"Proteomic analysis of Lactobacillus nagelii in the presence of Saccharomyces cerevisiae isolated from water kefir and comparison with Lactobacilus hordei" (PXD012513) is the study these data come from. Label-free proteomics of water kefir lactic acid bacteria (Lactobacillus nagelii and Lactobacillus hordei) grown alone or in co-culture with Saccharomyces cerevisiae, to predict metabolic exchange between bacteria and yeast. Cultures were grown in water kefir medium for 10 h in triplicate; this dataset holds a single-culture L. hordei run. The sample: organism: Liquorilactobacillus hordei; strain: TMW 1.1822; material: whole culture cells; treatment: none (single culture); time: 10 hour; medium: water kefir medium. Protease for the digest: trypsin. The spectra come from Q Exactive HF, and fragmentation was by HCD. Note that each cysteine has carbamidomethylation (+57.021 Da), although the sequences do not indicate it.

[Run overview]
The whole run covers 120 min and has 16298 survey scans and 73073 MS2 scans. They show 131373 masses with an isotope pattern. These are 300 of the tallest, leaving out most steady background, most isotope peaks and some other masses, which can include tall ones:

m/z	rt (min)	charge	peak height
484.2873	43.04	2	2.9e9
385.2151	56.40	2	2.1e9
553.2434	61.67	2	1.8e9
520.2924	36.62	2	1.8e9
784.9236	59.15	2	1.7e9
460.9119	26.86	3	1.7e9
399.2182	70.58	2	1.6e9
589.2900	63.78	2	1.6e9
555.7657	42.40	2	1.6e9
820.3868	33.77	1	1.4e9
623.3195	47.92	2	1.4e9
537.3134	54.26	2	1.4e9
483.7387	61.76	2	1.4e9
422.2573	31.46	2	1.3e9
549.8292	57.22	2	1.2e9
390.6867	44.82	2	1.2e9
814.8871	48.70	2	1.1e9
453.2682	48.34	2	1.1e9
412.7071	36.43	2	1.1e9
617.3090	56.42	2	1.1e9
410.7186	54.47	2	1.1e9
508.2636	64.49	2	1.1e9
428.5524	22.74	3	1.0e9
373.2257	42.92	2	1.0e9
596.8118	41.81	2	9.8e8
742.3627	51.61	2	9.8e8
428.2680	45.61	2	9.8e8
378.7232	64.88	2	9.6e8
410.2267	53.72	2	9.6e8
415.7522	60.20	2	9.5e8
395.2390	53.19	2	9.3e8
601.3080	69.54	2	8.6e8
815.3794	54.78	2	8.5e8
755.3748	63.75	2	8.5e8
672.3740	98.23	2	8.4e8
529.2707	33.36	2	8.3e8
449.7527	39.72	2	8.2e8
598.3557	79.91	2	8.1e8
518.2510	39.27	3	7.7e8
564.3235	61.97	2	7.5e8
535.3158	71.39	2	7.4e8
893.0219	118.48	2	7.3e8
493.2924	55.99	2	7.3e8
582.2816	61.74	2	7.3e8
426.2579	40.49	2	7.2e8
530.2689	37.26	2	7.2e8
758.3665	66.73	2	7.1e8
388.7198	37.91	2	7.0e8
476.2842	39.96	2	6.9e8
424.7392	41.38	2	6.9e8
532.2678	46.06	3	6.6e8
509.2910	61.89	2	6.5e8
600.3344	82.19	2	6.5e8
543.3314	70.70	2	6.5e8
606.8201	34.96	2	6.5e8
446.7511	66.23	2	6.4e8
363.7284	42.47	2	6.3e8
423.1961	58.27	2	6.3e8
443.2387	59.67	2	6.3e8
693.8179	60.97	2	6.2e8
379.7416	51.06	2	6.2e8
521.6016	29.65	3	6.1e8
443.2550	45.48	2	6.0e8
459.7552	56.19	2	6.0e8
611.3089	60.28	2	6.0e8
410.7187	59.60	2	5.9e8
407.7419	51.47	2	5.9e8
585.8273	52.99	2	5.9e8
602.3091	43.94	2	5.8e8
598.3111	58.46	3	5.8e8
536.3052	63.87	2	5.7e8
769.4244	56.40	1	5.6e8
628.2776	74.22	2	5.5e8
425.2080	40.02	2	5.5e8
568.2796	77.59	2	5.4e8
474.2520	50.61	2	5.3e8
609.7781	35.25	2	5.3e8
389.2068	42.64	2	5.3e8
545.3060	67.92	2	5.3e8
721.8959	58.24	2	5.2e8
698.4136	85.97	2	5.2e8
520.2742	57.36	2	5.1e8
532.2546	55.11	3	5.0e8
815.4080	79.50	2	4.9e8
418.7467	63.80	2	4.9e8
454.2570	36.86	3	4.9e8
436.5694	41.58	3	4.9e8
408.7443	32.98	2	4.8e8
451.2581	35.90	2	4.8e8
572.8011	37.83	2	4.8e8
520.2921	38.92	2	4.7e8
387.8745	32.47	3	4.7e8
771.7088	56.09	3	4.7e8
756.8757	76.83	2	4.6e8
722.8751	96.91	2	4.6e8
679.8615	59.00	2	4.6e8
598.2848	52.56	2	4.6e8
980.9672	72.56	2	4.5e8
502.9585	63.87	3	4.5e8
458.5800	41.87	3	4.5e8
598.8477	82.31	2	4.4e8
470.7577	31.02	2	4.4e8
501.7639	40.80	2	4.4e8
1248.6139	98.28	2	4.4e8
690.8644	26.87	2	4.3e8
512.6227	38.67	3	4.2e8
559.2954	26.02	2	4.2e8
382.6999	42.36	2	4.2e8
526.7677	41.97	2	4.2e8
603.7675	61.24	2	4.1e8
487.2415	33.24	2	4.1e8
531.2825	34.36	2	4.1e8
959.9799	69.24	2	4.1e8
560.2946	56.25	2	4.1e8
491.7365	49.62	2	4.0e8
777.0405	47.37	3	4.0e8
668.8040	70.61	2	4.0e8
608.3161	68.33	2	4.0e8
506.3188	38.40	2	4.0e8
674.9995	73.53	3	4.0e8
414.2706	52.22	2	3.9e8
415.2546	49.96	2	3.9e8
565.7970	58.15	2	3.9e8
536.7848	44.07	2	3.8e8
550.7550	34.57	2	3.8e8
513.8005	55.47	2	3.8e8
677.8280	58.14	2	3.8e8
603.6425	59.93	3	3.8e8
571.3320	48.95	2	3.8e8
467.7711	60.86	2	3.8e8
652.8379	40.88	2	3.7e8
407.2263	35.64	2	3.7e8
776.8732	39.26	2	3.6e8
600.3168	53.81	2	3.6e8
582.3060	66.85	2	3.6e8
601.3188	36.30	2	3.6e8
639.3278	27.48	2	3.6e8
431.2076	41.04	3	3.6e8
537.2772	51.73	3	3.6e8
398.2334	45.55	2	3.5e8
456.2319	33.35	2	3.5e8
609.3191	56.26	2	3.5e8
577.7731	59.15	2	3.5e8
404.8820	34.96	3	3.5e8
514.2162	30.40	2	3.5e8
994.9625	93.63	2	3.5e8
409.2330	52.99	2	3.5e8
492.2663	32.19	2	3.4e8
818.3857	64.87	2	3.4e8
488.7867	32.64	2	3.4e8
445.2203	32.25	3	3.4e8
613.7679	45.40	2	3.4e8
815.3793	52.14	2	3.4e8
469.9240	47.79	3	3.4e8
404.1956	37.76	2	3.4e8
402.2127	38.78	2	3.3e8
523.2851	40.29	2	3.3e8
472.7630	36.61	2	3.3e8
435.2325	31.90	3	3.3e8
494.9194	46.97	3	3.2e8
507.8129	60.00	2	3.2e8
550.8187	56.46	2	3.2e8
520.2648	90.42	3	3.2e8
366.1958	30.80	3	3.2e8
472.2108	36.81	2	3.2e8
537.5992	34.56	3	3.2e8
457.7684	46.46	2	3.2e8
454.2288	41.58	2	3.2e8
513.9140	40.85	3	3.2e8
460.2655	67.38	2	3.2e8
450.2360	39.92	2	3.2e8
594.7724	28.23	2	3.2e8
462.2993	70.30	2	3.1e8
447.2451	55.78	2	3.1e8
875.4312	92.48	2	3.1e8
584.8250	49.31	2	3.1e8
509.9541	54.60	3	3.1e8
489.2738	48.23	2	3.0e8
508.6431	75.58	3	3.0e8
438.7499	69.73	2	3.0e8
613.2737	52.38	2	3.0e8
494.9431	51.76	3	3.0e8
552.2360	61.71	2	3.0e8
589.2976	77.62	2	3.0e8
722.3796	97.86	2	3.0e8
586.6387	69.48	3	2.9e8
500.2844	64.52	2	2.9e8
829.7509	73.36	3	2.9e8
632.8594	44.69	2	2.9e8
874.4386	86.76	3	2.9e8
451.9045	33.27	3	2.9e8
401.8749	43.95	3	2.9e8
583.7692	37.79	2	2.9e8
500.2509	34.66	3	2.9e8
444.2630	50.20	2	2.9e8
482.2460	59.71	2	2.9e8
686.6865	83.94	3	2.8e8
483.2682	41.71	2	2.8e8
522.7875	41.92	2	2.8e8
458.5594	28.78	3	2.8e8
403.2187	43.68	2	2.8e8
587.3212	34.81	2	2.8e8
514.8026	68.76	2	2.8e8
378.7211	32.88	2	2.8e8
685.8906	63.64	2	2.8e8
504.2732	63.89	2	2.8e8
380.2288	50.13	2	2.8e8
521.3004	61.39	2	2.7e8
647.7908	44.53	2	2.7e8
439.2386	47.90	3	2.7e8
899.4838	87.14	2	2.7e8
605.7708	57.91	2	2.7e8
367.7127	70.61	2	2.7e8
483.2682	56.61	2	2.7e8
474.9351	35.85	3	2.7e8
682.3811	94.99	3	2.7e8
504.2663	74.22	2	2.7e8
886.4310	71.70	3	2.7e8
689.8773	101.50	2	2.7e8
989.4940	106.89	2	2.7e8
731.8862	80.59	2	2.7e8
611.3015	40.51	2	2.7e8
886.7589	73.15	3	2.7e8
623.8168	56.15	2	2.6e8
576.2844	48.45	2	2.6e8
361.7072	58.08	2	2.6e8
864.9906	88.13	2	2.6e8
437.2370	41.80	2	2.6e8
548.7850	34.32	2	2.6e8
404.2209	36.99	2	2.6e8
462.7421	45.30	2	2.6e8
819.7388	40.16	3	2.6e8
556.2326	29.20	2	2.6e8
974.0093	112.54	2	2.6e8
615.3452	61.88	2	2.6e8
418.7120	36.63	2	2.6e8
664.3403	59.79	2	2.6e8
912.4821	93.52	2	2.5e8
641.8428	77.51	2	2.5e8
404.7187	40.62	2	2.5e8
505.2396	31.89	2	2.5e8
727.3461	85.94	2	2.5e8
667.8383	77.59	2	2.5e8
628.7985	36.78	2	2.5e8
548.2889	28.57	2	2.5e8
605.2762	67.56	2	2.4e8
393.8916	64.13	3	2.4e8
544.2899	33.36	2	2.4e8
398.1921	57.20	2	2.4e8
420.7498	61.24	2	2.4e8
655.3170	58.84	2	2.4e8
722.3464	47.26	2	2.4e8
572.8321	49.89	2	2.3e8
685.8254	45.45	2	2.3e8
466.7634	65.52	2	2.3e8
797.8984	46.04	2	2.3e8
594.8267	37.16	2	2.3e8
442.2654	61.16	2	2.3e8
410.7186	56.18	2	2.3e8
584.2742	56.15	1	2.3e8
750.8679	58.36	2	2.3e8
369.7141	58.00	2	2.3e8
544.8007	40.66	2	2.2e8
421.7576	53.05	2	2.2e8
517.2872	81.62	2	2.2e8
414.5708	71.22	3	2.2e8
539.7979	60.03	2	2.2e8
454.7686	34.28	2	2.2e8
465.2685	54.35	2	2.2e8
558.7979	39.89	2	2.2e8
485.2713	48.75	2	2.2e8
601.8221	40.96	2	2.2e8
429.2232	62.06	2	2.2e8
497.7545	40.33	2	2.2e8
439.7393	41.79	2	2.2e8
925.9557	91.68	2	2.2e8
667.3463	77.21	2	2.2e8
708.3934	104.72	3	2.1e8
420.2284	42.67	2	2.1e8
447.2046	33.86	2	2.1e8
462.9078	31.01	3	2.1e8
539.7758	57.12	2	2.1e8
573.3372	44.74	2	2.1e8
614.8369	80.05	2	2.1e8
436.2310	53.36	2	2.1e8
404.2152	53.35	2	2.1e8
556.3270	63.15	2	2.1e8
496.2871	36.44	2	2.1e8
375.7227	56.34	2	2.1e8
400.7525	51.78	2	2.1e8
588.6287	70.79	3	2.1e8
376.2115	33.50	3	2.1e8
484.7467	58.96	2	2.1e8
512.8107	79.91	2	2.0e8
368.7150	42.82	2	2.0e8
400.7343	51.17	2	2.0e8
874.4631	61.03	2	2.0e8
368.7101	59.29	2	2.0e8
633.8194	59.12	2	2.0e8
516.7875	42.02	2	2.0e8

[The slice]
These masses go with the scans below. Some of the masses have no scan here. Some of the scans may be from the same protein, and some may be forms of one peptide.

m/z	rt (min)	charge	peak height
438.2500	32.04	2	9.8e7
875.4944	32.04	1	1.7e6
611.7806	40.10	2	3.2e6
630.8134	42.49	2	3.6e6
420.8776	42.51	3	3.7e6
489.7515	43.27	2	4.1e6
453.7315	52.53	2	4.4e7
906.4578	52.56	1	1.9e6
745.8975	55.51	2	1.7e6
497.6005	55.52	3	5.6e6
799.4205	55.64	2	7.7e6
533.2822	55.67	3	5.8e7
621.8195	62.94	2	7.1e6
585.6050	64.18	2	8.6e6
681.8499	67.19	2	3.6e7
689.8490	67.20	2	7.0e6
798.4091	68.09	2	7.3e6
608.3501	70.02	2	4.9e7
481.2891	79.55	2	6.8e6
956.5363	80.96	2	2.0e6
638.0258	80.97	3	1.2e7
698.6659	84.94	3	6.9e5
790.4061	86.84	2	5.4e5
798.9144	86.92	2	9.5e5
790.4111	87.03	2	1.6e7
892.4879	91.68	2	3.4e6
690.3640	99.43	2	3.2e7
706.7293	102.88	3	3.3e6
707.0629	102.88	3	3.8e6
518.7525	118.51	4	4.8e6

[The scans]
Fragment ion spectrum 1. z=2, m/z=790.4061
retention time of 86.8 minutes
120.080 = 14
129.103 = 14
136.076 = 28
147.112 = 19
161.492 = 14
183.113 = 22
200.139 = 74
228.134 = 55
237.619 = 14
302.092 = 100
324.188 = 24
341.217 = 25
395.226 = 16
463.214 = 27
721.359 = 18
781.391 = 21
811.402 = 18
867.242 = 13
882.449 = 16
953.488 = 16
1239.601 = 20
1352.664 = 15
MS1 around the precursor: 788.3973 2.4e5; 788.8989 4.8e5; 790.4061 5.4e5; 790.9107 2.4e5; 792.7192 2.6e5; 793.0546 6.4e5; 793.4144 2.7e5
Interpretation: QVIANTAAMADVFTK (highly likely, 90%)
From: Serine hydroxymethyltransferase (glyA, A0A3Q8CTA1, Liquorilactobacillus hordei)
Peak labels: 120.080 (immonium F) | 129.103 (y(1)-H2O) | 147.112 (y(1)) | 200.139 (a(2)) | 228.134 (b(2)) | 324.188 (b(3)-NH3) | 341.217 (b(3)) | 395.226 (y(3)) | 781.391 (prec-H2O^2+) | 811.402 (y(7)) | 882.449 (y(8)) | 953.488 (y(9)) | 1239.601 (y(12)) | 1352.664 (y(13))

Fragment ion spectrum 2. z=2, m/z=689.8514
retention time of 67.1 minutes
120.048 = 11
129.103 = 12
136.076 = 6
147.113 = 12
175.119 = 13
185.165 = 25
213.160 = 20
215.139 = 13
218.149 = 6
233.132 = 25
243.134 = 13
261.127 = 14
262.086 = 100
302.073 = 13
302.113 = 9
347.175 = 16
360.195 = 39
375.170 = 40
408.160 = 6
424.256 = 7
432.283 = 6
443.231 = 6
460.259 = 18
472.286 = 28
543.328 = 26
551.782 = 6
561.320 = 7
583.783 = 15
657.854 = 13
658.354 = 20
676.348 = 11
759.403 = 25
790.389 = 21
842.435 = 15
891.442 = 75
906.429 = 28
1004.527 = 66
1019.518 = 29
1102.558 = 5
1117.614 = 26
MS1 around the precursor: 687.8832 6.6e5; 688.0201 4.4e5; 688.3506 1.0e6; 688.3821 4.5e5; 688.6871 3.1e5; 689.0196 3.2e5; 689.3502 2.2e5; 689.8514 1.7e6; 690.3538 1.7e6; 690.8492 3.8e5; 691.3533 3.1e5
Interpretation: GGM(+15.99)ILTNDETLAK (highly likely, 90%)
From: Serine hydroxymethyltransferase (glyA, A0A3Q8CTA1, Liquorilactobacillus hordei)
Peak labels: 129.103 (y(1)-H2O) | 147.113 (y(1)) | 215.139 (LT internal) | 218.149 (y(2)) | 233.132 (M(+15.99)I-CO internal) | 261.127 (M(+15.99)I internal) | 262.086 (b(3)) | 347.175 (a(4)) | 375.170 (b(4)) | 424.256 (b(5)-CH4SO) | 432.283 (y(4)) | 561.320 (y(5)) | 676.348 (y(6)) | 790.389 (y(7)) | 891.442 (y(8)) | 1004.527 (y(9)) | 1117.614 (y(10))

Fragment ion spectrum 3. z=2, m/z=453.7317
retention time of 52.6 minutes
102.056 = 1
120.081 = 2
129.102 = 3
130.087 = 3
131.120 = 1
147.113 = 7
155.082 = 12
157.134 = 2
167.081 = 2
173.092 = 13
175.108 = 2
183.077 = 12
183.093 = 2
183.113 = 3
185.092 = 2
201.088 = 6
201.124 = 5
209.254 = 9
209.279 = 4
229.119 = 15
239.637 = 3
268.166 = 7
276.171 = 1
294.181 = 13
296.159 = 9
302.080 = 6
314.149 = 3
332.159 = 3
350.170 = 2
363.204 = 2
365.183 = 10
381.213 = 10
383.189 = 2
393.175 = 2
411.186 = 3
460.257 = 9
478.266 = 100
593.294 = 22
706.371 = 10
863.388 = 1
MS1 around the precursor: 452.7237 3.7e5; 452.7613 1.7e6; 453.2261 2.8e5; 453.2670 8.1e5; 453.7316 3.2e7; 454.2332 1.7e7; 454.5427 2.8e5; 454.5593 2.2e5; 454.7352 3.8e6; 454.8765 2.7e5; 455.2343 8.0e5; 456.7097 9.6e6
Interpretation: EALDPSFK (almost certain, 99%)
From: Serine hydroxymethyltransferase (glyA, A0A3Q8CTA1, Liquorilactobacillus hordei)
Peak labels: 102.056 (a(1)) | 120.081 (immonium F) | 129.102 (y(1)-H2O) | 130.087 (y(1)-NH3) | 147.113 (y(1)) | 167.081 (PS-H2O internal) | 173.092 (a(2)) | 183.077 (b(2)-H2O) | 185.092 (PS internal) | 201.088 (b(2)) | 201.124 (LD-CO internal) | 229.119 (LD internal) | 239.637 (y(4)^2+) | 276.171 (y(2)-H2O) | 294.181 (y(2)) | 296.159 (b(3)-H2O) | 314.149 (PSF-H2O internal) | 332.159 (PSF internal) | 363.204 (y(3)-H2O) | 381.213 (y(3)) | 411.186 (b(4)-H2O) | 460.257 (y(4)-H2O) | 478.266 (y(4)) | 593.294 (y(5)) | 706.371 (y(6))

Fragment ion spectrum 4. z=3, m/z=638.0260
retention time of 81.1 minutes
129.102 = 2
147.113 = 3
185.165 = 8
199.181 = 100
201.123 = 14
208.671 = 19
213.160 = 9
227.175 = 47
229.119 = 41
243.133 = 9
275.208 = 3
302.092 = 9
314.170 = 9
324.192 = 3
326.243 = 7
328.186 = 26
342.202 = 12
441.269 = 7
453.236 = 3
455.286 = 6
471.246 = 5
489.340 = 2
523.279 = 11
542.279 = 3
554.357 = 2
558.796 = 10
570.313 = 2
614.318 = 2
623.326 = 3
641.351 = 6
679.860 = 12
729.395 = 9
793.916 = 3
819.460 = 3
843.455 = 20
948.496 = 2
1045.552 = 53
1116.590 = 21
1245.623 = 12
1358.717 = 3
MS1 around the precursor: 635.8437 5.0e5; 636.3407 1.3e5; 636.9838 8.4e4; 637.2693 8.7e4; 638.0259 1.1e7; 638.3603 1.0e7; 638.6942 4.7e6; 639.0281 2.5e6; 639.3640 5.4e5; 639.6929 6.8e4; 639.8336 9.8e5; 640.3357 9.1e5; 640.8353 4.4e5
Interpretation: LIVEVLEAPENSETLKK (almost certain, 99%)
From: Serine hydroxymethyltransferase (glyA, A0A3Q8CTA1, Liquorilactobacillus hordei)
Peak labels: 129.102 (y(1)-H2O) | 147.113 (y(1)) | 185.165 (IV-CO internal) | 199.181 (a(2)) | 201.123 (VE-CO internal) | 213.160 (IV internal) | 227.175 (b(2)) | 229.119 (VE internal) | 243.133 (LE internal) | 275.208 (y(2)) | 314.170 (LEA internal) | 324.192 (IVE-H2O internal) | 326.243 (b(3)) | 328.186 (VEV internal) | 342.202 (IVE internal) | 441.269 (IVEV internal) | 455.286 (b(4)) | 471.246 (EVLE internal) | 489.340 (y(4)) | 523.279 (y(9)^2+) | 554.357 (b(5)) | 558.796 (y(10)^2+) | 614.318 (y(11)-H2O^2+) | 623.326 (y(11)^2+) | 679.860 (y(12)^2+) | 729.395 (y(13)^2+) | 793.916 (y(14)^2+) | 819.460 (y(7)) | 843.455 (y(15)^2+) | 948.496 (y(8)) | 1045.552 (y(9)) | 1116.590 (y(10)) | 1245.623 (y(11)) | 1358.717 (y(12))

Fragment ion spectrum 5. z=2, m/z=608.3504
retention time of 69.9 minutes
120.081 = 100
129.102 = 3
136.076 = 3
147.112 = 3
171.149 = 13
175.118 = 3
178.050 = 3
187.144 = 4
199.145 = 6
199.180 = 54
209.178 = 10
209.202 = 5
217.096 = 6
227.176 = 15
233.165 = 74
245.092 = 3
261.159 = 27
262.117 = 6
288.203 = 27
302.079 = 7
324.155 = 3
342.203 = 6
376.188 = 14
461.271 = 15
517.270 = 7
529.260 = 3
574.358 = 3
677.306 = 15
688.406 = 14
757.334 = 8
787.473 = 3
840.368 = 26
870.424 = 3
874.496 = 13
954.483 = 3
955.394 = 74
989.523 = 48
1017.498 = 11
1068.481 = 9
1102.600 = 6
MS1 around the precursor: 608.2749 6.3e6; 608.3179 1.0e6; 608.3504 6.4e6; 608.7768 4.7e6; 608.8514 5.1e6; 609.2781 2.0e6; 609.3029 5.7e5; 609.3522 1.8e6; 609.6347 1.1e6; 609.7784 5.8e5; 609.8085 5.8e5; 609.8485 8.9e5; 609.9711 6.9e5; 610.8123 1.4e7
Interpretation: LLDSVNITVNK (almost certain, 99%)
From: Serine hydroxymethyltransferase (glyA, A0A3Q8CTA1, Liquorilactobacillus hordei)
Peak labels: 129.102 (y(1)-H2O) | 147.112 (y(1)) | 199.180 (a(2)) | 227.176 (b(2)) | 261.159 (y(2)) | 342.203 (b(3)) | 461.271 (y(4)) | 574.358 (y(5)) | 688.406 (y(6)) | 787.473 (y(7)) | 874.496 (y(8)) | 989.523 (y(9)) | 1102.600 (y(10))

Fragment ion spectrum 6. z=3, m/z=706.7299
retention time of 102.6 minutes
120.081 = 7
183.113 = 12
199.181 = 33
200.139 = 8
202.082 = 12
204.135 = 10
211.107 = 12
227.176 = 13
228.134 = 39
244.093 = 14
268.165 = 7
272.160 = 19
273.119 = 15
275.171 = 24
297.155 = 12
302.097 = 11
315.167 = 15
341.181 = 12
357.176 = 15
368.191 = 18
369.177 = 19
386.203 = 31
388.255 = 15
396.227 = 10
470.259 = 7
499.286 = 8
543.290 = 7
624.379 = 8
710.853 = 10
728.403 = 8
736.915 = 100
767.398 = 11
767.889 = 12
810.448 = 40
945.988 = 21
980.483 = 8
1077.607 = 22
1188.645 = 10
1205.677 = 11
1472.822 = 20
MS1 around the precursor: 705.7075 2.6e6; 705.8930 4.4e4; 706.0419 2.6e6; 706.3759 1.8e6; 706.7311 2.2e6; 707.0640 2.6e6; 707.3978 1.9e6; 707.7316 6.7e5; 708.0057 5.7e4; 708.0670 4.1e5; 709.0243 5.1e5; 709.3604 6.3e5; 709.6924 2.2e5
Interpretation: INSAIFPGIQGGPLEHVIAGK (more likely than not, 65%); else INSAIFPGLQGGPLEHVIAGK (less likely, 35%)
From: Serine hydroxymethyltransferase (glyA, A0A3Q8CTA1, Liquorilactobacillus hordei)
Peak labels, taking the likeliest candidate: 120.081 (immonium F) | 200.139 (a(2)) | 202.082 (NS internal) | 204.135 (y(2)) | 211.107 (b(2)-NH3) | 228.134 (b(2)) | 268.165 (PGI internal) | 272.160 (SAI internal) | 273.119 (NSA internal) | 275.171 (y(3)) | 297.155 (b(3)-H2O) | 315.167 (b(3)) | 368.191 (b(4)-H2O) | 369.177 (b(4)-NH3) | 386.203 (b(4)) | 388.255 (y(4)) | 396.227 (PGIQ internal) | 499.286 (b(5)) | 624.379 (y(6)) | 728.403 (y(15)-NH3^2+) | 736.915 (y(15)^2+) | 810.448 (y(16)^2+) | 1077.607 (y(11)) | 1188.645 (y(12)-NH3) | 1472.822 (y(15))

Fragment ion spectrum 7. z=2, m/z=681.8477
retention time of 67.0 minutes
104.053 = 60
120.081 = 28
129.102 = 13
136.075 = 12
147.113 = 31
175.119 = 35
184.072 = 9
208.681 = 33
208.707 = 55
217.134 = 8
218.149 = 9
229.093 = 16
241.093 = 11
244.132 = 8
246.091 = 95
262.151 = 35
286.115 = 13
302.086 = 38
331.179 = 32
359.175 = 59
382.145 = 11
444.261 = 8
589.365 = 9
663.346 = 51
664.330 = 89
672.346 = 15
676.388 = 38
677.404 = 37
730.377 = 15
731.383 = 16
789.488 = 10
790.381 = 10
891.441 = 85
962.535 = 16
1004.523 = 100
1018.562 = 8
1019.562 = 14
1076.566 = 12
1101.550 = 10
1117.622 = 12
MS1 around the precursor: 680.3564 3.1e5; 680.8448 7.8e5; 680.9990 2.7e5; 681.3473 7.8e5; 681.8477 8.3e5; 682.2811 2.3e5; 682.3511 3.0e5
Relative to scan 2, the neutral mass is about 16.01 Da lighter. The peaks in common include that scan's y(1), y(2), y(7), y(8), y(9) and y(10).
Interpretation: GGMILTNDETLAK (almost certain, 99%)
From: Serine hydroxymethyltransferase (glyA, A0A3Q8CTA1, Liquorilactobacillus hordei)
Peak labels: 104.053 (immonium M) | 129.102 (y(1)-H2O) | 147.113 (y(1)) | 218.149 (y(2)) | 246.091 (b(3)) | 331.179 (a(4)) | 359.175 (b(4)) | 790.381 (y(7)) | 891.441 (y(8)) | 1004.523 (y(9)) | 1117.622 (y(10))

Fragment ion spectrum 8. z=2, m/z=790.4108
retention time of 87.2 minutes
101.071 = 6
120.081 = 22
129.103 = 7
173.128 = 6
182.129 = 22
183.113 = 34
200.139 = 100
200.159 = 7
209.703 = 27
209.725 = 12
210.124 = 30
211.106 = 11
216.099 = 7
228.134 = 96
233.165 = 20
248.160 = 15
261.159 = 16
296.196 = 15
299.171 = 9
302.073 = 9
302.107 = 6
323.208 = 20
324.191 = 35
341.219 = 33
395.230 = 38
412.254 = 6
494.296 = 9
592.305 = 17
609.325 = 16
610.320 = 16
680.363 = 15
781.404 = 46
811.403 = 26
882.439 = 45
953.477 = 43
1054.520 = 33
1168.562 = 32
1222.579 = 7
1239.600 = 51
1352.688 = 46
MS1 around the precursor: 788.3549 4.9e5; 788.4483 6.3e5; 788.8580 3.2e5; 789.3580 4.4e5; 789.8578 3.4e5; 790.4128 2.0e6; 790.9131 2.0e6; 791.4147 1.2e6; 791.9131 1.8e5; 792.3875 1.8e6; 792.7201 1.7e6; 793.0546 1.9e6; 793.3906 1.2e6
Same precursor as scan 1 and at about the same time. The peaks in common include that scan's b(2), b(3), y(3), y(7), y(8), y(9), y(12) and y(13).
Interpretation: QVIANTAAMADVFTK (almost certain, 99%)
From: Serine hydroxymethyltransferase (glyA, A0A3Q8CTA1, Liquorilactobacillus hordei)
Peak labels: 101.071 (a(1)) | 120.081 (immonium F) | 129.103 (y(1)-H2O) | 200.139 (a(2)) | 210.124 (b(2)-H2O) | 211.106 (b(2)-NH3) | 216.099 (NT internal) | 228.134 (b(2)) | 248.160 (y(2)) | 299.171 (IAN internal) | 323.208 (b(3)-H2O) | 324.191 (b(3)-NH3) | 341.219 (b(3)) | 395.230 (y(3)) | 412.254 (b(4)) | 494.296 (y(4)) | 609.325 (y(5)) | 610.320 (b(6)-NH3) | 680.363 (y(6)) | 781.404 (prec-H2O^2+) | 811.403 (y(7)) | 882.439 (y(8)) | 953.477 (y(9)) | 1054.520 (y(10)) | 1168.562 (y(11)) | 1222.579 (y(12)-NH3) | 1239.600 (y(12)) | 1352.688 (y(13))

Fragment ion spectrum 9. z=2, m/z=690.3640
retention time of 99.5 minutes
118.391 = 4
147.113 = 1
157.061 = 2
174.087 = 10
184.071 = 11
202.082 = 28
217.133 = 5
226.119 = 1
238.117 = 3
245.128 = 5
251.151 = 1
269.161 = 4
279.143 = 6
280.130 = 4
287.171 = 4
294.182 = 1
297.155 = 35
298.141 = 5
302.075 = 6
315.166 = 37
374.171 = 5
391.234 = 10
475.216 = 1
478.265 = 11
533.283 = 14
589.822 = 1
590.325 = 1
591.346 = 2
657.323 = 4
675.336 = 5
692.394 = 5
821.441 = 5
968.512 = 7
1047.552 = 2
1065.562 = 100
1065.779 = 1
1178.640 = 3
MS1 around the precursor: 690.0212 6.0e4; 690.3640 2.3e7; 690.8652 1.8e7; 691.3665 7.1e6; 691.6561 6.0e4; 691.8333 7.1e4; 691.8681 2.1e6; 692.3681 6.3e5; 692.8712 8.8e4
Interpretation: NSIPFETLSPFK (almost certain, 99%)
From: Serine hydroxymethyltransferase (glyA, A0A3Q8CTA1, Liquorilactobacillus hordei)
Peak labels: 147.113 (y(1)) | 174.087 (a(2)) | 184.071 (b(2)-H2O) | 202.082 (b(2)) | 217.133 (PF-CO internal) | 245.128 (PF internal) | 287.171 (a(3)) | 294.182 (y(2)) | 297.155 (b(3)-H2O) | 298.141 (b(3)-NH3) | 315.166 (b(3)) | 374.171 (PFE internal) | 391.234 (y(3)) | 475.216 (PFET internal) | 478.265 (y(4)) | 533.283 (y(9)^2+) | 589.822 (y(10)^2+) | 590.325 (y(10)^2+ 13C) | 591.346 (y(5)) | 675.336 (PFETLS internal) | 692.394 (y(6)) | 821.441 (y(7)) | 968.512 (y(8)) | 1047.552 (y(9)-H2O) | 1065.562 (y(9)) | 1178.640 (y(10))

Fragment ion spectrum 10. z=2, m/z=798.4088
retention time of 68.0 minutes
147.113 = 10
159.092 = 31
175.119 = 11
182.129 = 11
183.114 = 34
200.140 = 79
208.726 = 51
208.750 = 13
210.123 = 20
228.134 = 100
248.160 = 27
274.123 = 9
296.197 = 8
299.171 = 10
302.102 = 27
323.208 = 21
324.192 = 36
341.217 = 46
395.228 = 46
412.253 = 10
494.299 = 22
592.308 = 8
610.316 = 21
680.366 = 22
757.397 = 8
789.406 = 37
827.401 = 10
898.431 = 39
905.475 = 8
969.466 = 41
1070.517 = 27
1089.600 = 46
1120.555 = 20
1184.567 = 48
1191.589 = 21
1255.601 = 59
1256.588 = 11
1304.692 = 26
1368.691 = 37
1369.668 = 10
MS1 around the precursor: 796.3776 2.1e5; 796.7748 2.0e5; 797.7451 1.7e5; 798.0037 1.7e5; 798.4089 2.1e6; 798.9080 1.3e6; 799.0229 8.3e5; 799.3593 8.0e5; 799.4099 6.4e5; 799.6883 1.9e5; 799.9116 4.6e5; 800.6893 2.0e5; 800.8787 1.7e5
Compared with scan 8, this peptide measures about 16.00 Da heavier. Shared peaks include that scan's b(2), b(3), b(4), y(2), y(3), y(4) and y(6). Moved by the same mass: that scan's y(7) to 827.401, y(8) to 898.431, y(9) to 969.466, y(10) to 1070.517, y(11) to 1184.567.
Interpretation: QVIANTAAM(+15.99)ADVFTK (almost certain, 99%)
From: Serine hydroxymethyltransferase (glyA, A0A3Q8CTA1, Liquorilactobacillus hordei)
Peak labels: 147.113 (y(1)) | 200.140 (a(2)) | 210.123 (b(2)-H2O) | 228.134 (b(2)) | 248.160 (y(2)) | 299.171 (IAN internal) | 323.208 (b(3)-H2O) | 324.192 (b(3)-NH3) | 341.217 (b(3)) | 395.228 (y(3)) | 412.253 (b(4)) | 494.299 (y(4)) | 592.308 (y(5)-NH3) | 610.316 (b(6)-NH3) | 680.366 (y(6)) | 789.406 (prec-H2O^2+) | 827.401 (y(7)) | 898.431 (y(8)) | 905.475 (y(9)-CH4SO) | 969.466 (y(9)) | 1070.517 (y(10)) | 1184.567 (y(11)) | 1255.601 (y(12)) | 1304.692 (y(13)-CH4SO) | 1368.691 (y(13))

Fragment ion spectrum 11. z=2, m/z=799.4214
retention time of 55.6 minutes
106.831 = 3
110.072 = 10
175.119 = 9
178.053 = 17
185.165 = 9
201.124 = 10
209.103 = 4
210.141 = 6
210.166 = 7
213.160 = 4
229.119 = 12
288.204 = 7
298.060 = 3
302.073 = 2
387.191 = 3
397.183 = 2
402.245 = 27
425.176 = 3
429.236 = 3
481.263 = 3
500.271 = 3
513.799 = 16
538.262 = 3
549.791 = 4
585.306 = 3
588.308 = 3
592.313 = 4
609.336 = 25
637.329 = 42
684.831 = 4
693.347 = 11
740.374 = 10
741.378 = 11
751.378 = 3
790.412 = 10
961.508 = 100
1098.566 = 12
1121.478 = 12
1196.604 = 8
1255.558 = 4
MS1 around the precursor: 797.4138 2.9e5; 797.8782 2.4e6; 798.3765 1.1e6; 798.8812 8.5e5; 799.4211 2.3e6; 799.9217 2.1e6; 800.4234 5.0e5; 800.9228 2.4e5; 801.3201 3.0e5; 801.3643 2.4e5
Interpretation: VLTDAHPIYADGAVR (almost certain, 99%)
From: Serine hydroxymethyltransferase (glyA, A0A3Q8CTA1, Liquorilactobacillus hordei)
Peak labels: 110.072 (immonium H) | 175.119 (y(1)) | 185.165 (a(2)) | 209.103 (AH internal) | 213.160 (b(2)) | 402.245 (y(4)) | 425.176 (TDAH internal) | 429.236 (b(4)) | 481.263 (y(9)^2+) | 500.271 (b(5)) | 549.791 (y(10)^2+) | 585.306 (y(11)^2+) | 588.308 (y(6)) | 609.336 (a(6)) | 637.329 (b(6)) | 684.831 (y(13)-NH3^2+) | 693.347 (y(13)^2+) | 741.378 (y(14)-NH3^2+) | 751.378 (y(7)) | 790.412 (prec-H2O^2+) | 961.508 (y(9)) | 1098.566 (y(10)) | 1196.604 (b(11))

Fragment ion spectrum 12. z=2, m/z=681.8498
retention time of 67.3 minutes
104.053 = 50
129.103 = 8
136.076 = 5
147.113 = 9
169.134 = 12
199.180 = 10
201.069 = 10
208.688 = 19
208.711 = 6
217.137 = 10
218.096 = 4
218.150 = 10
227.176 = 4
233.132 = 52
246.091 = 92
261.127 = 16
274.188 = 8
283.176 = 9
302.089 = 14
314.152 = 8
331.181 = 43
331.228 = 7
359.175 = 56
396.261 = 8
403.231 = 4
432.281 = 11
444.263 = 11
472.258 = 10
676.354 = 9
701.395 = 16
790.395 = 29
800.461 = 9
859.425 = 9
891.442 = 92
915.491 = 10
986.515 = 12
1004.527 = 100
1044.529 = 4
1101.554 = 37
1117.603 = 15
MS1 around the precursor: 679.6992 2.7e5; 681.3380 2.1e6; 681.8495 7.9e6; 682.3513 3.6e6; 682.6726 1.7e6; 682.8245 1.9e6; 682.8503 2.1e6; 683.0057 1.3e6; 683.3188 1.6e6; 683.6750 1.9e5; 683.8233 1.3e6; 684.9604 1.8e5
The same precursor as scan 7 and at about the same time. The peaks in common include that scan's b(3), b(4), y(1), y(2), y(7), y(8), y(9) and y(10).
Interpretation: GGMILTNDETLAK (almost certain, 99%)
From: Serine hydroxymethyltransferase (glyA, A0A3Q8CTA1, Liquorilactobacillus hordei)
Peak labels: 104.053 (immonium M) | 129.103 (y(1)-H2O) | 147.113 (y(1)) | 199.180 (IL-CO internal) | 218.096 (a(3)) | 218.150 (y(2)) | 227.176 (IL internal) | 246.091 (b(3)) | 331.181 (a(4)) | 359.175 (b(4)) | 432.281 (y(4)) | 444.263 (a(5)) | 472.258 (b(5)) | 676.354 (y(6)) | 790.395 (y(7)) | 891.442 (y(8)) | 986.515 (y(9)-H2O) | 1004.527 (y(9)) | 1117.603 (y(10))

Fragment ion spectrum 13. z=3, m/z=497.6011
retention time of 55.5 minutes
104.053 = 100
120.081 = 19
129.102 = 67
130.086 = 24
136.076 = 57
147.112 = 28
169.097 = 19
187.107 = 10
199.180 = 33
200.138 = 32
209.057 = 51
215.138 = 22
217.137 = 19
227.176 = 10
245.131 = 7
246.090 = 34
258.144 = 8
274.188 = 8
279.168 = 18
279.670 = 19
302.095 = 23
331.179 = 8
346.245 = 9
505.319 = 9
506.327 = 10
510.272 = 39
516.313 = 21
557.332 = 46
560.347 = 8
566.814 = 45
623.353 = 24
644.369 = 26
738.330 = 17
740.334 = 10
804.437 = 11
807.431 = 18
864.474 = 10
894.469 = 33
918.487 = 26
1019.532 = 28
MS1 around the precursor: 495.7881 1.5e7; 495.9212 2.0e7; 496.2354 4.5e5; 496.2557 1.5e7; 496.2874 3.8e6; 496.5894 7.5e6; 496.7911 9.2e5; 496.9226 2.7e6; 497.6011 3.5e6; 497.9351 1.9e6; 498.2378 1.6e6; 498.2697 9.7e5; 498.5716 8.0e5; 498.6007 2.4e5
Relative to scan 12, this peptide measures about 128.10 Da heavier. Shared peaks include that scan's b(3) and y(1). Shifted by that mass: scan 12's y(2) to 346.245 (y(3) here), y(6) to 804.437 (y(7) here), y(7) to 918.487 (y(8) here), y(8) to 1019.532 (y(9) here).
Interpretation: GGMILTNDETLAKK (almost certain, 99%)
From: Serine hydroxymethyltransferase (glyA, A0A3Q8CTA1, Liquorilactobacillus hordei)
Peak labels: 104.053 (immonium M) | 129.102 (y(1)-H2O) | 130.086 (y(1)-NH3) | 147.112 (y(1)) | 246.090 (b(3)) | 346.245 (y(3)) | 510.272 (y(9)^2+) | 566.814 (y(10)^2+) | 623.353 (y(11)^2+) | 804.437 (y(7)) | 918.487 (y(8)) | 1019.532 (y(9))

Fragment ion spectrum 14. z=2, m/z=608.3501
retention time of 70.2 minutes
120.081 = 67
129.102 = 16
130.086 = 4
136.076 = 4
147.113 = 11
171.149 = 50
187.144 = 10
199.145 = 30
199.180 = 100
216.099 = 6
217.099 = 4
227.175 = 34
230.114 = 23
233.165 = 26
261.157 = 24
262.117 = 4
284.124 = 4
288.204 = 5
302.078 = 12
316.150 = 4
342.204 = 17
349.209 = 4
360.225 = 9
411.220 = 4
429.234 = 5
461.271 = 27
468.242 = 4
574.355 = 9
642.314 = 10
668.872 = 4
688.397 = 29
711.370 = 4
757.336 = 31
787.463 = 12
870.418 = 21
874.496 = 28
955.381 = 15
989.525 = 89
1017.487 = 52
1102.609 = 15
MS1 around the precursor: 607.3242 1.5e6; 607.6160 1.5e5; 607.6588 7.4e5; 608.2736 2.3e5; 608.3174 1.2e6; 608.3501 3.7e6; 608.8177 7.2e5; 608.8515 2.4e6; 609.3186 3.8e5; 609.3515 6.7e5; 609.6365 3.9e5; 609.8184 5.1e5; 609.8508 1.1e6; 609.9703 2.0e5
Same precursor as scan 5 and at about the same time. Recurring here: scan 5's y(2), y(4), y(5), y(6), y(7), y(8), y(9) and y(10).
Interpretation: LLDSVNITVNK (almost certain, 99%)
From: Serine hydroxymethyltransferase (glyA, A0A3Q8CTA1, Liquorilactobacillus hordei)
Peak labels: 129.102 (y(1)-H2O) | 130.086 (y(1)-NH3) | 147.113 (y(1)) | 199.180 (a(2)) | 227.175 (b(2)) | 261.157 (y(2)) | 316.150 (LDS internal) | 342.204 (b(3)) | 360.225 (y(3)) | 411.220 (b(4)-H2O) | 429.234 (b(4)) | 461.271 (y(4)) | 574.355 (y(5)) | 688.397 (y(6)) | 787.463 (y(7)) | 874.496 (y(8)) | 989.525 (y(9)) | 1102.609 (y(10))

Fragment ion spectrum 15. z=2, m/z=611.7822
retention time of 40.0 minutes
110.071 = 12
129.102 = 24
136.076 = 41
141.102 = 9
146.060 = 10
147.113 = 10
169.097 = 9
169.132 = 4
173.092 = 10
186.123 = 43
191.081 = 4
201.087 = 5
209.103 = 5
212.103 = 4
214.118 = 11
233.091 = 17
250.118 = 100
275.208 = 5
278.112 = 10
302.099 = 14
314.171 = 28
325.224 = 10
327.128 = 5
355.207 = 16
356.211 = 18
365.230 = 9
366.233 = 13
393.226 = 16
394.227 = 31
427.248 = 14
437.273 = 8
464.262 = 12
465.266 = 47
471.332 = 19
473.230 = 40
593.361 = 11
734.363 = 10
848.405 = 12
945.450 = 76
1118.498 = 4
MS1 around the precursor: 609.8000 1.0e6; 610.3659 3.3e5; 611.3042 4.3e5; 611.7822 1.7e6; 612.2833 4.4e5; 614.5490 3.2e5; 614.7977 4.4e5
Interpretation: NYPNDETLEK (highly likely, 90%)
From: UPF0122 protein BSQ49_07575 (BSQ49_07575, A0A3Q8C9R0, Liquorilactobacillus hordei)
Peak labels: 129.102 (y(1)-H2O) | 136.076 (immonium Y) | 147.113 (y(1)) | 250.118 (a(2)) | 278.112 (b(2)) | 327.128 (PND internal) | 473.230 (y(8)^2+) | 734.363 (y(6)) | 848.405 (y(7)) | 945.450 (y(8))

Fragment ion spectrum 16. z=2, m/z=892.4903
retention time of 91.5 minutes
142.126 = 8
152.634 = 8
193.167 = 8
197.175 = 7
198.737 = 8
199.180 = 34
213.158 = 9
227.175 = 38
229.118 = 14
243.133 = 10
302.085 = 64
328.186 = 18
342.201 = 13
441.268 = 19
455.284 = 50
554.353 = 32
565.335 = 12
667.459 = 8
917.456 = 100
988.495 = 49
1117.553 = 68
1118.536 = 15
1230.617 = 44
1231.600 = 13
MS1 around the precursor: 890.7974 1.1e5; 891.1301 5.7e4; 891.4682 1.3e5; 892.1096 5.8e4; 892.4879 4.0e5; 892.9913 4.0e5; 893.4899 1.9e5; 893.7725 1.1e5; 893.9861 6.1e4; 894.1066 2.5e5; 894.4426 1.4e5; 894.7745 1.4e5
Compared with scan 4, this peptide measures about 128.09 Da lighter. The peaks in common include scan 4's b(2), b(4) and b(5). Shifted by that mass: scan 4's y(9) to 917.456 (y(8) here), y(10) to 988.495 (y(9) here), y(12) to 1230.617 (y(11) here).
Interpretation: LIVEVLEAPENSETLK (highly likely, 90%)
From: Serine hydroxymethyltransferase (glyA, A0A3Q8CTA1, Liquorilactobacillus hordei)
Peak labels: 199.180 (a(2)) | 213.158 (IV internal) | 227.175 (b(2)) | 229.118 (VE internal) | 243.133 (LE internal) | 328.186 (VEV internal) | 342.201 (IVE internal) | 441.268 (IVEV internal) | 455.284 (b(4)) | 554.353 (b(5)) | 917.456 (y(8)) | 988.495 (y(9)) | 1230.617 (y(11))

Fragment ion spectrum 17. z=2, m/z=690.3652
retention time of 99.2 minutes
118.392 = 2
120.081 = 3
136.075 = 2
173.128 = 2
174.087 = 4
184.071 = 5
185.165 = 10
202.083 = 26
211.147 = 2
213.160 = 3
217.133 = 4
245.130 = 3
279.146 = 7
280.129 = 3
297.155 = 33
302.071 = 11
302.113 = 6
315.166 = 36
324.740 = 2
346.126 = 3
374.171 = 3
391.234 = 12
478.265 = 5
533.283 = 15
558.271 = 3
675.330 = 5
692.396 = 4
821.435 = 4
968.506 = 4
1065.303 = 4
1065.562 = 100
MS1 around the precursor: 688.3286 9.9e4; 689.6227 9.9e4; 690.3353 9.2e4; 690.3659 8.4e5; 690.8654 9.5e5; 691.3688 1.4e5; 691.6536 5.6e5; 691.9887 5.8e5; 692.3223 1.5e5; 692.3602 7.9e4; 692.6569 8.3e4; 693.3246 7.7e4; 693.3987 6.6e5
The same precursor as scan 9 and at about the same time. Shared peaks include scan 9's b(3), y(3), y(4), y(6), y(7), y(8), y(9) and y(9)^2+.
Interpretation: NSIPFETLSPFK (almost certain, 99%)
From: Serine hydroxymethyltransferase (glyA, A0A3Q8CTA1, Liquorilactobacillus hordei)
Peak labels: 120.081 (immonium F) | 174.087 (a(2)) | 184.071 (b(2)-H2O) | 202.083 (b(2)) | 217.133 (PF-CO internal) | 245.130 (PF internal) | 297.155 (b(3)-H2O) | 315.166 (b(3)) | 374.171 (PFE internal) | 391.234 (y(3)) | 478.265 (y(4)) | 533.283 (y(9)^2+) | 675.330 (PFETLS internal) | 692.396 (y(6)) | 821.435 (y(7)) | 968.506 (y(8)) | 1065.562 (y(9))

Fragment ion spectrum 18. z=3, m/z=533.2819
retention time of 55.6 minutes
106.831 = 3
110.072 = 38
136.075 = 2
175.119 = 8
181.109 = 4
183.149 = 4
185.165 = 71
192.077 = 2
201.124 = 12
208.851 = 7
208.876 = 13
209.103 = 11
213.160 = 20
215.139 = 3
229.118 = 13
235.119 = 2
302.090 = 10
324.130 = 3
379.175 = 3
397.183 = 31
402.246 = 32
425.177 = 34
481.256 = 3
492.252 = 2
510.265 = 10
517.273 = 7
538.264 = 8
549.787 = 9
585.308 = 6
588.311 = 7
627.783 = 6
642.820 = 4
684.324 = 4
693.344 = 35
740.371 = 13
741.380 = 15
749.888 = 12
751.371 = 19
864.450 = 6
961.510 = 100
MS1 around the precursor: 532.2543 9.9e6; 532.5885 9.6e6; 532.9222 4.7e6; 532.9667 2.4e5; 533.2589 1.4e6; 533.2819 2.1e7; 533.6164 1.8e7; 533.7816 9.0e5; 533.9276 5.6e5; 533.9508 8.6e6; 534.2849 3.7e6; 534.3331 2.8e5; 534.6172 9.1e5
The same neutral mass as scan 11, at another charge and at about the same time. Shared peaks include that scan's y(4), y(6), y(7), y(9), y(9)^2+, y(10)^2+, y(11)^2+ and y(13)^2+.
Interpretation: VLTDAHPIYADGAVR (almost certain, 99%)
From: Serine hydroxymethyltransferase (glyA, A0A3Q8CTA1, Liquorilactobacillus hordei)
Peak labels: 110.072 (immonium H) | 136.075 (immonium Y) | 175.119 (y(1)) | 181.109 (AH-CO internal) | 185.165 (a(2)) | 209.103 (AH internal) | 213.160 (b(2)) | 215.139 (LT internal) | 235.119 (HP internal) | 324.130 (DAH internal) | 402.246 (y(4)) | 425.177 (TDAH internal) | 481.256 (y(9)^2+) | 517.273 (y(5)) | 549.787 (y(10)^2+) | 585.308 (y(11)^2+) | 588.311 (y(6)) | 642.820 (y(12)^2+) | 693.344 (y(13)^2+) | 741.380 (y(14)-NH3^2+) | 749.888 (y(14)^2+) | 751.371 (y(7)) | 864.450 (y(8)) | 961.510 (y(9))

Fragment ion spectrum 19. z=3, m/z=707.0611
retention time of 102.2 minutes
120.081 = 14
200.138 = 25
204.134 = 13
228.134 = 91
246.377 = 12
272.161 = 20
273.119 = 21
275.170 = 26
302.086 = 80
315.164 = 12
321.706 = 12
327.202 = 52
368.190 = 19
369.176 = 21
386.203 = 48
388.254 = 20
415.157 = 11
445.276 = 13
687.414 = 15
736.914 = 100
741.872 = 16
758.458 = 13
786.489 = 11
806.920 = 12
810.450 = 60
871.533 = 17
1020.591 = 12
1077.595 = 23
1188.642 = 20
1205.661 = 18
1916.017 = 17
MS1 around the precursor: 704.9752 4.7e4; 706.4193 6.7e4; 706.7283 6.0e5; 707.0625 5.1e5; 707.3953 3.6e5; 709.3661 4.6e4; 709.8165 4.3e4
Interpretation: INSAIFPGIQGGPLEHVIAGK isolated at M+1 (almost certain, 98%)
From: Serine hydroxymethyltransferase (glyA, A0A3Q8CTA1, Liquorilactobacillus hordei)
Peak labels: 120.081 (immonium F) | 200.138 (a(2)) | 204.134 (y(2)) | 228.134 (b(2)) | 272.161 (SAI internal) | 273.119 (NSA internal) | 275.170 (y(3)) | 315.164 (b(3)) | 368.190 (b(4)-H2O) | 369.176 (b(4)-NH3) | 386.203 (b(4)) | 388.254 (y(4)) | 736.914 (y(15)^2+) | 810.450 (y(16)^2+) | 1020.591 (y(10)) | 1077.595 (y(11)) | 1188.642 (y(12)-NH3) | 1205.661 (y(12))

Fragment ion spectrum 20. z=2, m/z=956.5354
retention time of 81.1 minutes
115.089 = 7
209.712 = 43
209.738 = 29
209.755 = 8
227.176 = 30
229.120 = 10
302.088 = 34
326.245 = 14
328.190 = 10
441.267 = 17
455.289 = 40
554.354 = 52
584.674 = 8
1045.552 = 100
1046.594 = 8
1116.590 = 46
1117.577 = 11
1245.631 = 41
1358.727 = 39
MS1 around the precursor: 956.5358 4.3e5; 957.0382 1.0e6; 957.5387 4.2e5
Same neutral mass as scan 4, at another charge and at about the same time. Recurring here: that scan's b(2), b(3), b(4), b(5), y(9), y(10), y(11) and y(12).
Interpretation: LIVEVLEAPENSETLKK (highly likely, 90%)
From: Serine hydroxymethyltransferase (glyA, A0A3Q8CTA1, Liquorilactobacillus hordei)
Peak labels: 227.176 (b(2)) | 229.120 (VE internal) | 326.245 (b(3)) | 328.190 (VEV internal) | 455.289 (b(4)) | 554.354 (b(5)) | 1045.552 (y(9)) | 1116.590 (y(10)) | 1245.631 (y(11)) | 1358.727 (y(12))

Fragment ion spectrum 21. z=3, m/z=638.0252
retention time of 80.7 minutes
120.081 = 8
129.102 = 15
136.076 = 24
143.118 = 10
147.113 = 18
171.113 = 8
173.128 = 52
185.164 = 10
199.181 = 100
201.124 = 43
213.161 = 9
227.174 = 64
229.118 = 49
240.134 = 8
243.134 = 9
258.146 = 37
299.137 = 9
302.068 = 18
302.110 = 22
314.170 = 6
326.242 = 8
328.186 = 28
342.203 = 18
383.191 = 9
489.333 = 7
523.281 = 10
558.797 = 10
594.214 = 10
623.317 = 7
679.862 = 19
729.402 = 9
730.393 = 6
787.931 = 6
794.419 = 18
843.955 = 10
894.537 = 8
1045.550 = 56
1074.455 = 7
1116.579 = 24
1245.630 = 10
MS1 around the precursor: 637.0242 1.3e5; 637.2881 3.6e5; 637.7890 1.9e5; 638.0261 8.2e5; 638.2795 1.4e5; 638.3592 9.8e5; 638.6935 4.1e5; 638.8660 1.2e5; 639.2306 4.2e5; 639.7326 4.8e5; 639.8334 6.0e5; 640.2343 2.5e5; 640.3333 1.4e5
The same precursor as scan 4 and at about the same time. Shared peaks include scan 4's y(9), y(9)^2+, y(10), y(10)^2+, y(11), y(11)^2+, y(12)^2+ and y(13)^2+.
Interpretation: LIVEVLEAPENSETLKK (almost certain, 99%)
From: Serine hydroxymethyltransferase (glyA, A0A3Q8CTA1, Liquorilactobacillus hordei)
Peak labels: 129.102 (y(1)-H2O) | 147.113 (y(1)) | 185.164 (IV-CO internal) | 199.181 (a(2)) | 201.124 (VE-CO internal) | 213.161 (IV internal) | 227.174 (b(2)) | 229.118 (VE internal) | 243.134 (LE internal) | 314.170 (LEA internal) | 326.242 (b(3)) | 328.186 (VEV internal) | 342.203 (IVE internal) | 489.333 (y(4)) | 523.281 (y(9)^2+) | 558.797 (y(10)^2+) | 623.317 (y(11)^2+) | 679.862 (y(12)^2+) | 729.402 (y(13)^2+) | 1045.550 (y(9)) | 1116.579 (y(10)) | 1245.630 (y(11))

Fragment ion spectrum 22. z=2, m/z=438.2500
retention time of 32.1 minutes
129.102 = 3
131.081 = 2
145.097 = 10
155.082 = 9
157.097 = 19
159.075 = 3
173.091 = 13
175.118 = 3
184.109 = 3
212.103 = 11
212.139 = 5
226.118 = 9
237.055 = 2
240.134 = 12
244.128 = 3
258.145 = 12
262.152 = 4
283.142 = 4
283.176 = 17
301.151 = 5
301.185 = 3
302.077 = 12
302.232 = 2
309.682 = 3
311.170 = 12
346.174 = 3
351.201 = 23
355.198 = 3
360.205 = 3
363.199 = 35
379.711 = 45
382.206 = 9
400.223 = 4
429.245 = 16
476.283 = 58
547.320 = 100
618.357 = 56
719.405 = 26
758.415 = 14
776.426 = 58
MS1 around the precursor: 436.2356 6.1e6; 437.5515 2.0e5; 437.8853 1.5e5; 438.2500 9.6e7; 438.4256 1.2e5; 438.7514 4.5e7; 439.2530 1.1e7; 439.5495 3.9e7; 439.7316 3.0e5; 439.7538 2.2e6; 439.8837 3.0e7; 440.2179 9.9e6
Interpretation: VGTAAITSR (almost certain, 99%)
From: Serine hydroxymethyltransferase (glyA, A0A3Q8CTA1, Liquorilactobacillus hordei)
Peak labels: 129.102 (a(2)) | 131.081 (GT-CO internal) | 145.097 (TA-CO internal) | 155.082 (TA-H2O internal) | 157.097 (b(2)) | 159.075 (GT internal) | 173.091 (TA internal) | 175.118 (y(1)) | 226.118 (TAA-H2O internal) | 240.134 (b(3)-H2O) | 244.128 (TAA internal) | 258.145 (b(3)) | 262.152 (y(2)) | 301.151 (GTAA internal) | 309.682 (y(6)^2+) | 311.170 (b(4)-H2O) | 346.174 (y(3)-NH3) | 351.201 (y(7)-H2O^2+) | 360.205 (y(7)^2+) | 363.199 (y(3)) | 379.711 (y(8)-H2O^2+) | 382.206 (b(5)-H2O) | 400.223 (b(5)) | 429.245 (prec-H2O^2+) | 476.283 (y(4)) | 547.320 (y(5)) | 618.357 (y(6)) | 719.405 (y(7)) | 758.415 (y(8)-H2O) | 776.426 (y(8))

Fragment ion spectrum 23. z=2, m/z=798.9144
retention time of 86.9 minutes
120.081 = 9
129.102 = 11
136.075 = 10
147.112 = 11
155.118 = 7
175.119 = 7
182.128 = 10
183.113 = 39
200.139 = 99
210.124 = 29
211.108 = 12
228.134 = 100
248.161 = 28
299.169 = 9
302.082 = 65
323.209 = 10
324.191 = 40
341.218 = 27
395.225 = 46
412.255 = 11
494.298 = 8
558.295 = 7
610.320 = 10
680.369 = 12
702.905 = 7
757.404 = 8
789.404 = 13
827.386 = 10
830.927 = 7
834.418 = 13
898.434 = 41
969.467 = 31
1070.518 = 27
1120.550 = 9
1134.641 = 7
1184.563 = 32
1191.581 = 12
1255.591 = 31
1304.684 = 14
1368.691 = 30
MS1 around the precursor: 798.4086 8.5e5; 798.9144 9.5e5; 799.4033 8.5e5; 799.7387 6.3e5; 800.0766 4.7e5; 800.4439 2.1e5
Interpretation: QVIANTAAM(+15.99)ADVFTK isolated at M+1 (almost certain, 99%)
From: Serine hydroxymethyltransferase (glyA, A0A3Q8CTA1, Liquorilactobacillus hordei)
Peak labels: 120.081 (immonium F) | 129.102 (y(1)-H2O) | 147.112 (y(1)) | 200.139 (a(2)) | 210.124 (b(2)-H2O) | 211.108 (b(2)-NH3) | 228.134 (b(2)) | 248.161 (y(2)) | 299.169 (IAN internal) | 323.209 (b(3)-H2O) | 324.191 (b(3)-NH3) | 341.218 (b(3)) | 395.225 (y(3)) | 412.255 (b(4)) | 494.298 (y(4)) | 610.320 (b(6)-NH3) | 680.369 (y(6)) | 789.404 (prec-H2O^2+) | 827.386 (y(7)) | 898.434 (y(8)) | 969.467 (y(9)) | 1070.518 (y(10)) | 1184.563 (y(11)) | 1255.591 (y(12)) | 1304.684 (y(13)-CH4SO) | 1368.691 (y(13))

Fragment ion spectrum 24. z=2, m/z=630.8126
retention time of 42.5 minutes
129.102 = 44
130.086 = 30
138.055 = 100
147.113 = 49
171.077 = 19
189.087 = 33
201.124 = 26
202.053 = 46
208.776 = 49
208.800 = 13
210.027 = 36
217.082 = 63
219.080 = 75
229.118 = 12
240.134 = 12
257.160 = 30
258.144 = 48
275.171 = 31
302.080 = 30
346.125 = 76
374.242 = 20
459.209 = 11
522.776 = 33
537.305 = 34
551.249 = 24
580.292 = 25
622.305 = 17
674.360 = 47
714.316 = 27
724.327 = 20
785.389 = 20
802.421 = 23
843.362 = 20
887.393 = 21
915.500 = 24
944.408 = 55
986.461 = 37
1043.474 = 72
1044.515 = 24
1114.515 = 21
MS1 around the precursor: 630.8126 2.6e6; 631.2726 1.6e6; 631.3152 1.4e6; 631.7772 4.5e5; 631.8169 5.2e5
Interpretation: TDELQHYVQK (almost certain, 99%)
From: UPF0122 protein BSQ49_07575 (BSQ49_07575, A0A3Q8C9R0, Liquorilactobacillus hordei)
Peak labels: 129.102 (y(1)-H2O) | 130.086 (y(1)-NH3) | 147.113 (y(1)) | 189.087 (a(2)) | 217.082 (b(2)) | 257.160 (y(2)-H2O) | 258.144 (y(2)-NH3) | 275.171 (y(2)) | 346.125 (b(3)) | 374.242 (y(3)) | 459.209 (b(4)) | 522.776 (y(8)^2+) | 537.305 (y(4)) | 580.292 (y(9)^2+) | 622.305 (prec-NH3^2+) | 674.360 (y(5)) | 724.327 (b(6)) | 785.389 (y(6)-NH3) | 802.421 (y(6)) | 887.393 (b(7)) | 915.500 (y(7)) | 986.461 (b(8)) | 1114.515 (b(9))
Probable second peptide in the scan: AM(+15.99)VTEYGMSEK, 2+, precursor 631.27. Ions: 219.080 (b(2)) | 551.249 (y(5)) | 714.316 (y(6)) | 843.362 (y(7)) | 944.408 (y(8)) | 1043.474 (y(9))

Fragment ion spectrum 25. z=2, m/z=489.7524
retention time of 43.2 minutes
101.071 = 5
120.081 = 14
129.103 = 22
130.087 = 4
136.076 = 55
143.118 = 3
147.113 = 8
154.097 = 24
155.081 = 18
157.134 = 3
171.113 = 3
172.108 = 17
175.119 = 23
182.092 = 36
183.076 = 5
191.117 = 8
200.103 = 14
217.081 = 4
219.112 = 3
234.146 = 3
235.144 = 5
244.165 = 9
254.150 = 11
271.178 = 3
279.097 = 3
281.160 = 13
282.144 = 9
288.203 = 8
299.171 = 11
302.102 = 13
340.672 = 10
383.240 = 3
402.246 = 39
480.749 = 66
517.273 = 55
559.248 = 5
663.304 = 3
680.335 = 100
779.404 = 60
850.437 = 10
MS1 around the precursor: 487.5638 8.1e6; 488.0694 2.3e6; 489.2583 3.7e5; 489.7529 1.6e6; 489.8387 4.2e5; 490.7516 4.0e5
Interpretation: QAVYDNIR (almost certain, 99%)
From: UPF0122 protein BSQ49_07575 (BSQ49_07575, A0A3Q8C9R0, Liquorilactobacillus hordei)
Peak labels: 101.071 (a(1)) | 136.076 (immonium Y) | 143.118 (AV-CO internal) | 171.113 (AV internal) | 172.108 (a(2)) | 175.119 (y(1)) | 182.092 (b(2)-H2O) | 183.076 (b(2)-NH3) | 200.103 (b(2)) | 271.178 (a(3)) | 279.097 (YD internal) | 281.160 (b(3)-H2O) | 282.144 (b(3)-NH3) | 288.203 (y(2)) | 299.171 (b(3)) | 340.672 (y(5)^2+) | 402.246 (y(3)) | 480.749 (prec-H2O^2+) | 517.273 (y(4)) | 559.248 (b(5)-H2O) | 663.304 (y(5)-NH3) | 680.335 (y(5)) | 779.404 (y(6)) | 850.437 (y(7))

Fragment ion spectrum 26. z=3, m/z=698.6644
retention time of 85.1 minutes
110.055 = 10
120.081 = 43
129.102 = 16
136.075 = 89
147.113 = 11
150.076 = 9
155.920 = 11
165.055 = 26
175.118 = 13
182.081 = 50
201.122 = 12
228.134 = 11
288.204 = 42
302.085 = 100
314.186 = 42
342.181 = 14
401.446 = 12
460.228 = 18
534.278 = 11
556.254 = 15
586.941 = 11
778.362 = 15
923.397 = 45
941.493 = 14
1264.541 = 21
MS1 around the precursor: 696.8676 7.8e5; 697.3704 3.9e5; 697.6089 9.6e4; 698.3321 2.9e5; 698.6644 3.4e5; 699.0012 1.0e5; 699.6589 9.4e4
Interpretation: not identified

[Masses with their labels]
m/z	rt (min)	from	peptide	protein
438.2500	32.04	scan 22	VGTAAITSR	glyA
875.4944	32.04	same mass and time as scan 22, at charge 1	VGTAAITSR	glyA
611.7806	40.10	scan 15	NYPNDETLEK	UPF0122 protein BSQ49_07575 (A0A3Q8C9R0)
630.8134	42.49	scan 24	TDELQHYVQK	UPF0122 protein BSQ49_07575 (A0A3Q8C9R0)
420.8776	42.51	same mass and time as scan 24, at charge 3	TDELQHYVQK	UPF0122 protein BSQ49_07575 (A0A3Q8C9R0)
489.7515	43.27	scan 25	QAVYDNIR	UPF0122 protein BSQ49_07575 (A0A3Q8C9R0)
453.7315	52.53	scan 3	EALDPSFK	glyA
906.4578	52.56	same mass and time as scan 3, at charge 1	EALDPSFK	glyA
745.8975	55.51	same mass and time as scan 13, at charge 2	GGMILTNDETLAKK	glyA
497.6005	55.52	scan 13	GGMILTNDETLAKK	glyA
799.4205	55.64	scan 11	VLTDAHPIYADGAVR	glyA
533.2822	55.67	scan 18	VLTDAHPIYADGAVR	glyA
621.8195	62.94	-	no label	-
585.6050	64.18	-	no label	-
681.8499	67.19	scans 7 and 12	GGMILTNDETLAK	glyA
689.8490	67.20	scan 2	GGM(+15.99)ILTNDETLAK	glyA
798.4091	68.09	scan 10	QVIANTAAM(+15.99)ADVFTK	glyA
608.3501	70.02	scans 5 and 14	LLDSVNITVNK	glyA
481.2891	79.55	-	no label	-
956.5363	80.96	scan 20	LIVEVLEAPENSETLKK	glyA
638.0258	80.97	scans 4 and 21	LIVEVLEAPENSETLKK	glyA
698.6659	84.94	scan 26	no label	-
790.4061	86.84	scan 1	QVIANTAAMADVFTK	glyA
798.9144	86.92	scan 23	QVIANTAAM(+15.99)ADVFTK isolated at M+1	glyA
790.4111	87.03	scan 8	QVIANTAAMADVFTK	glyA
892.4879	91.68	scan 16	LIVEVLEAPENSETLK	glyA
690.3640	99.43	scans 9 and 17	NSIPFETLSPFK	glyA
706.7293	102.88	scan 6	INSAIFPGIQGGPLEHVIAGK (I or L uncertain)	glyA
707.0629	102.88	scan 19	INSAIFPGIQGGPLEHVIAGK isolated at M+1	glyA
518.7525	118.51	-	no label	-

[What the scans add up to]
- Scans 1, 2, 3, 4, 5, 6, 7, 8, 9, 10, 11, 12, 13, 14, 16, 17, 18, 19, 20, 21, 22 and 23: 11 peptides of Serine hydroxymethyltransferase (glyA, A0A3Q8CTA1, Liquorilactobacillus hordei). These scans cover residues 232-266, 272-279, 284-298, 331-353, 359-367, 380-396 and 403-417 of its 417 residues.
- Scans 15, 24 and 25: 3 peptides of UPF0122 protein BSQ49_07575 (BSQ49_07575, A0A3Q8C9R0, Liquorilactobacillus hordei). These scans cover residues 50-57 and 83-102 of its 112 residues.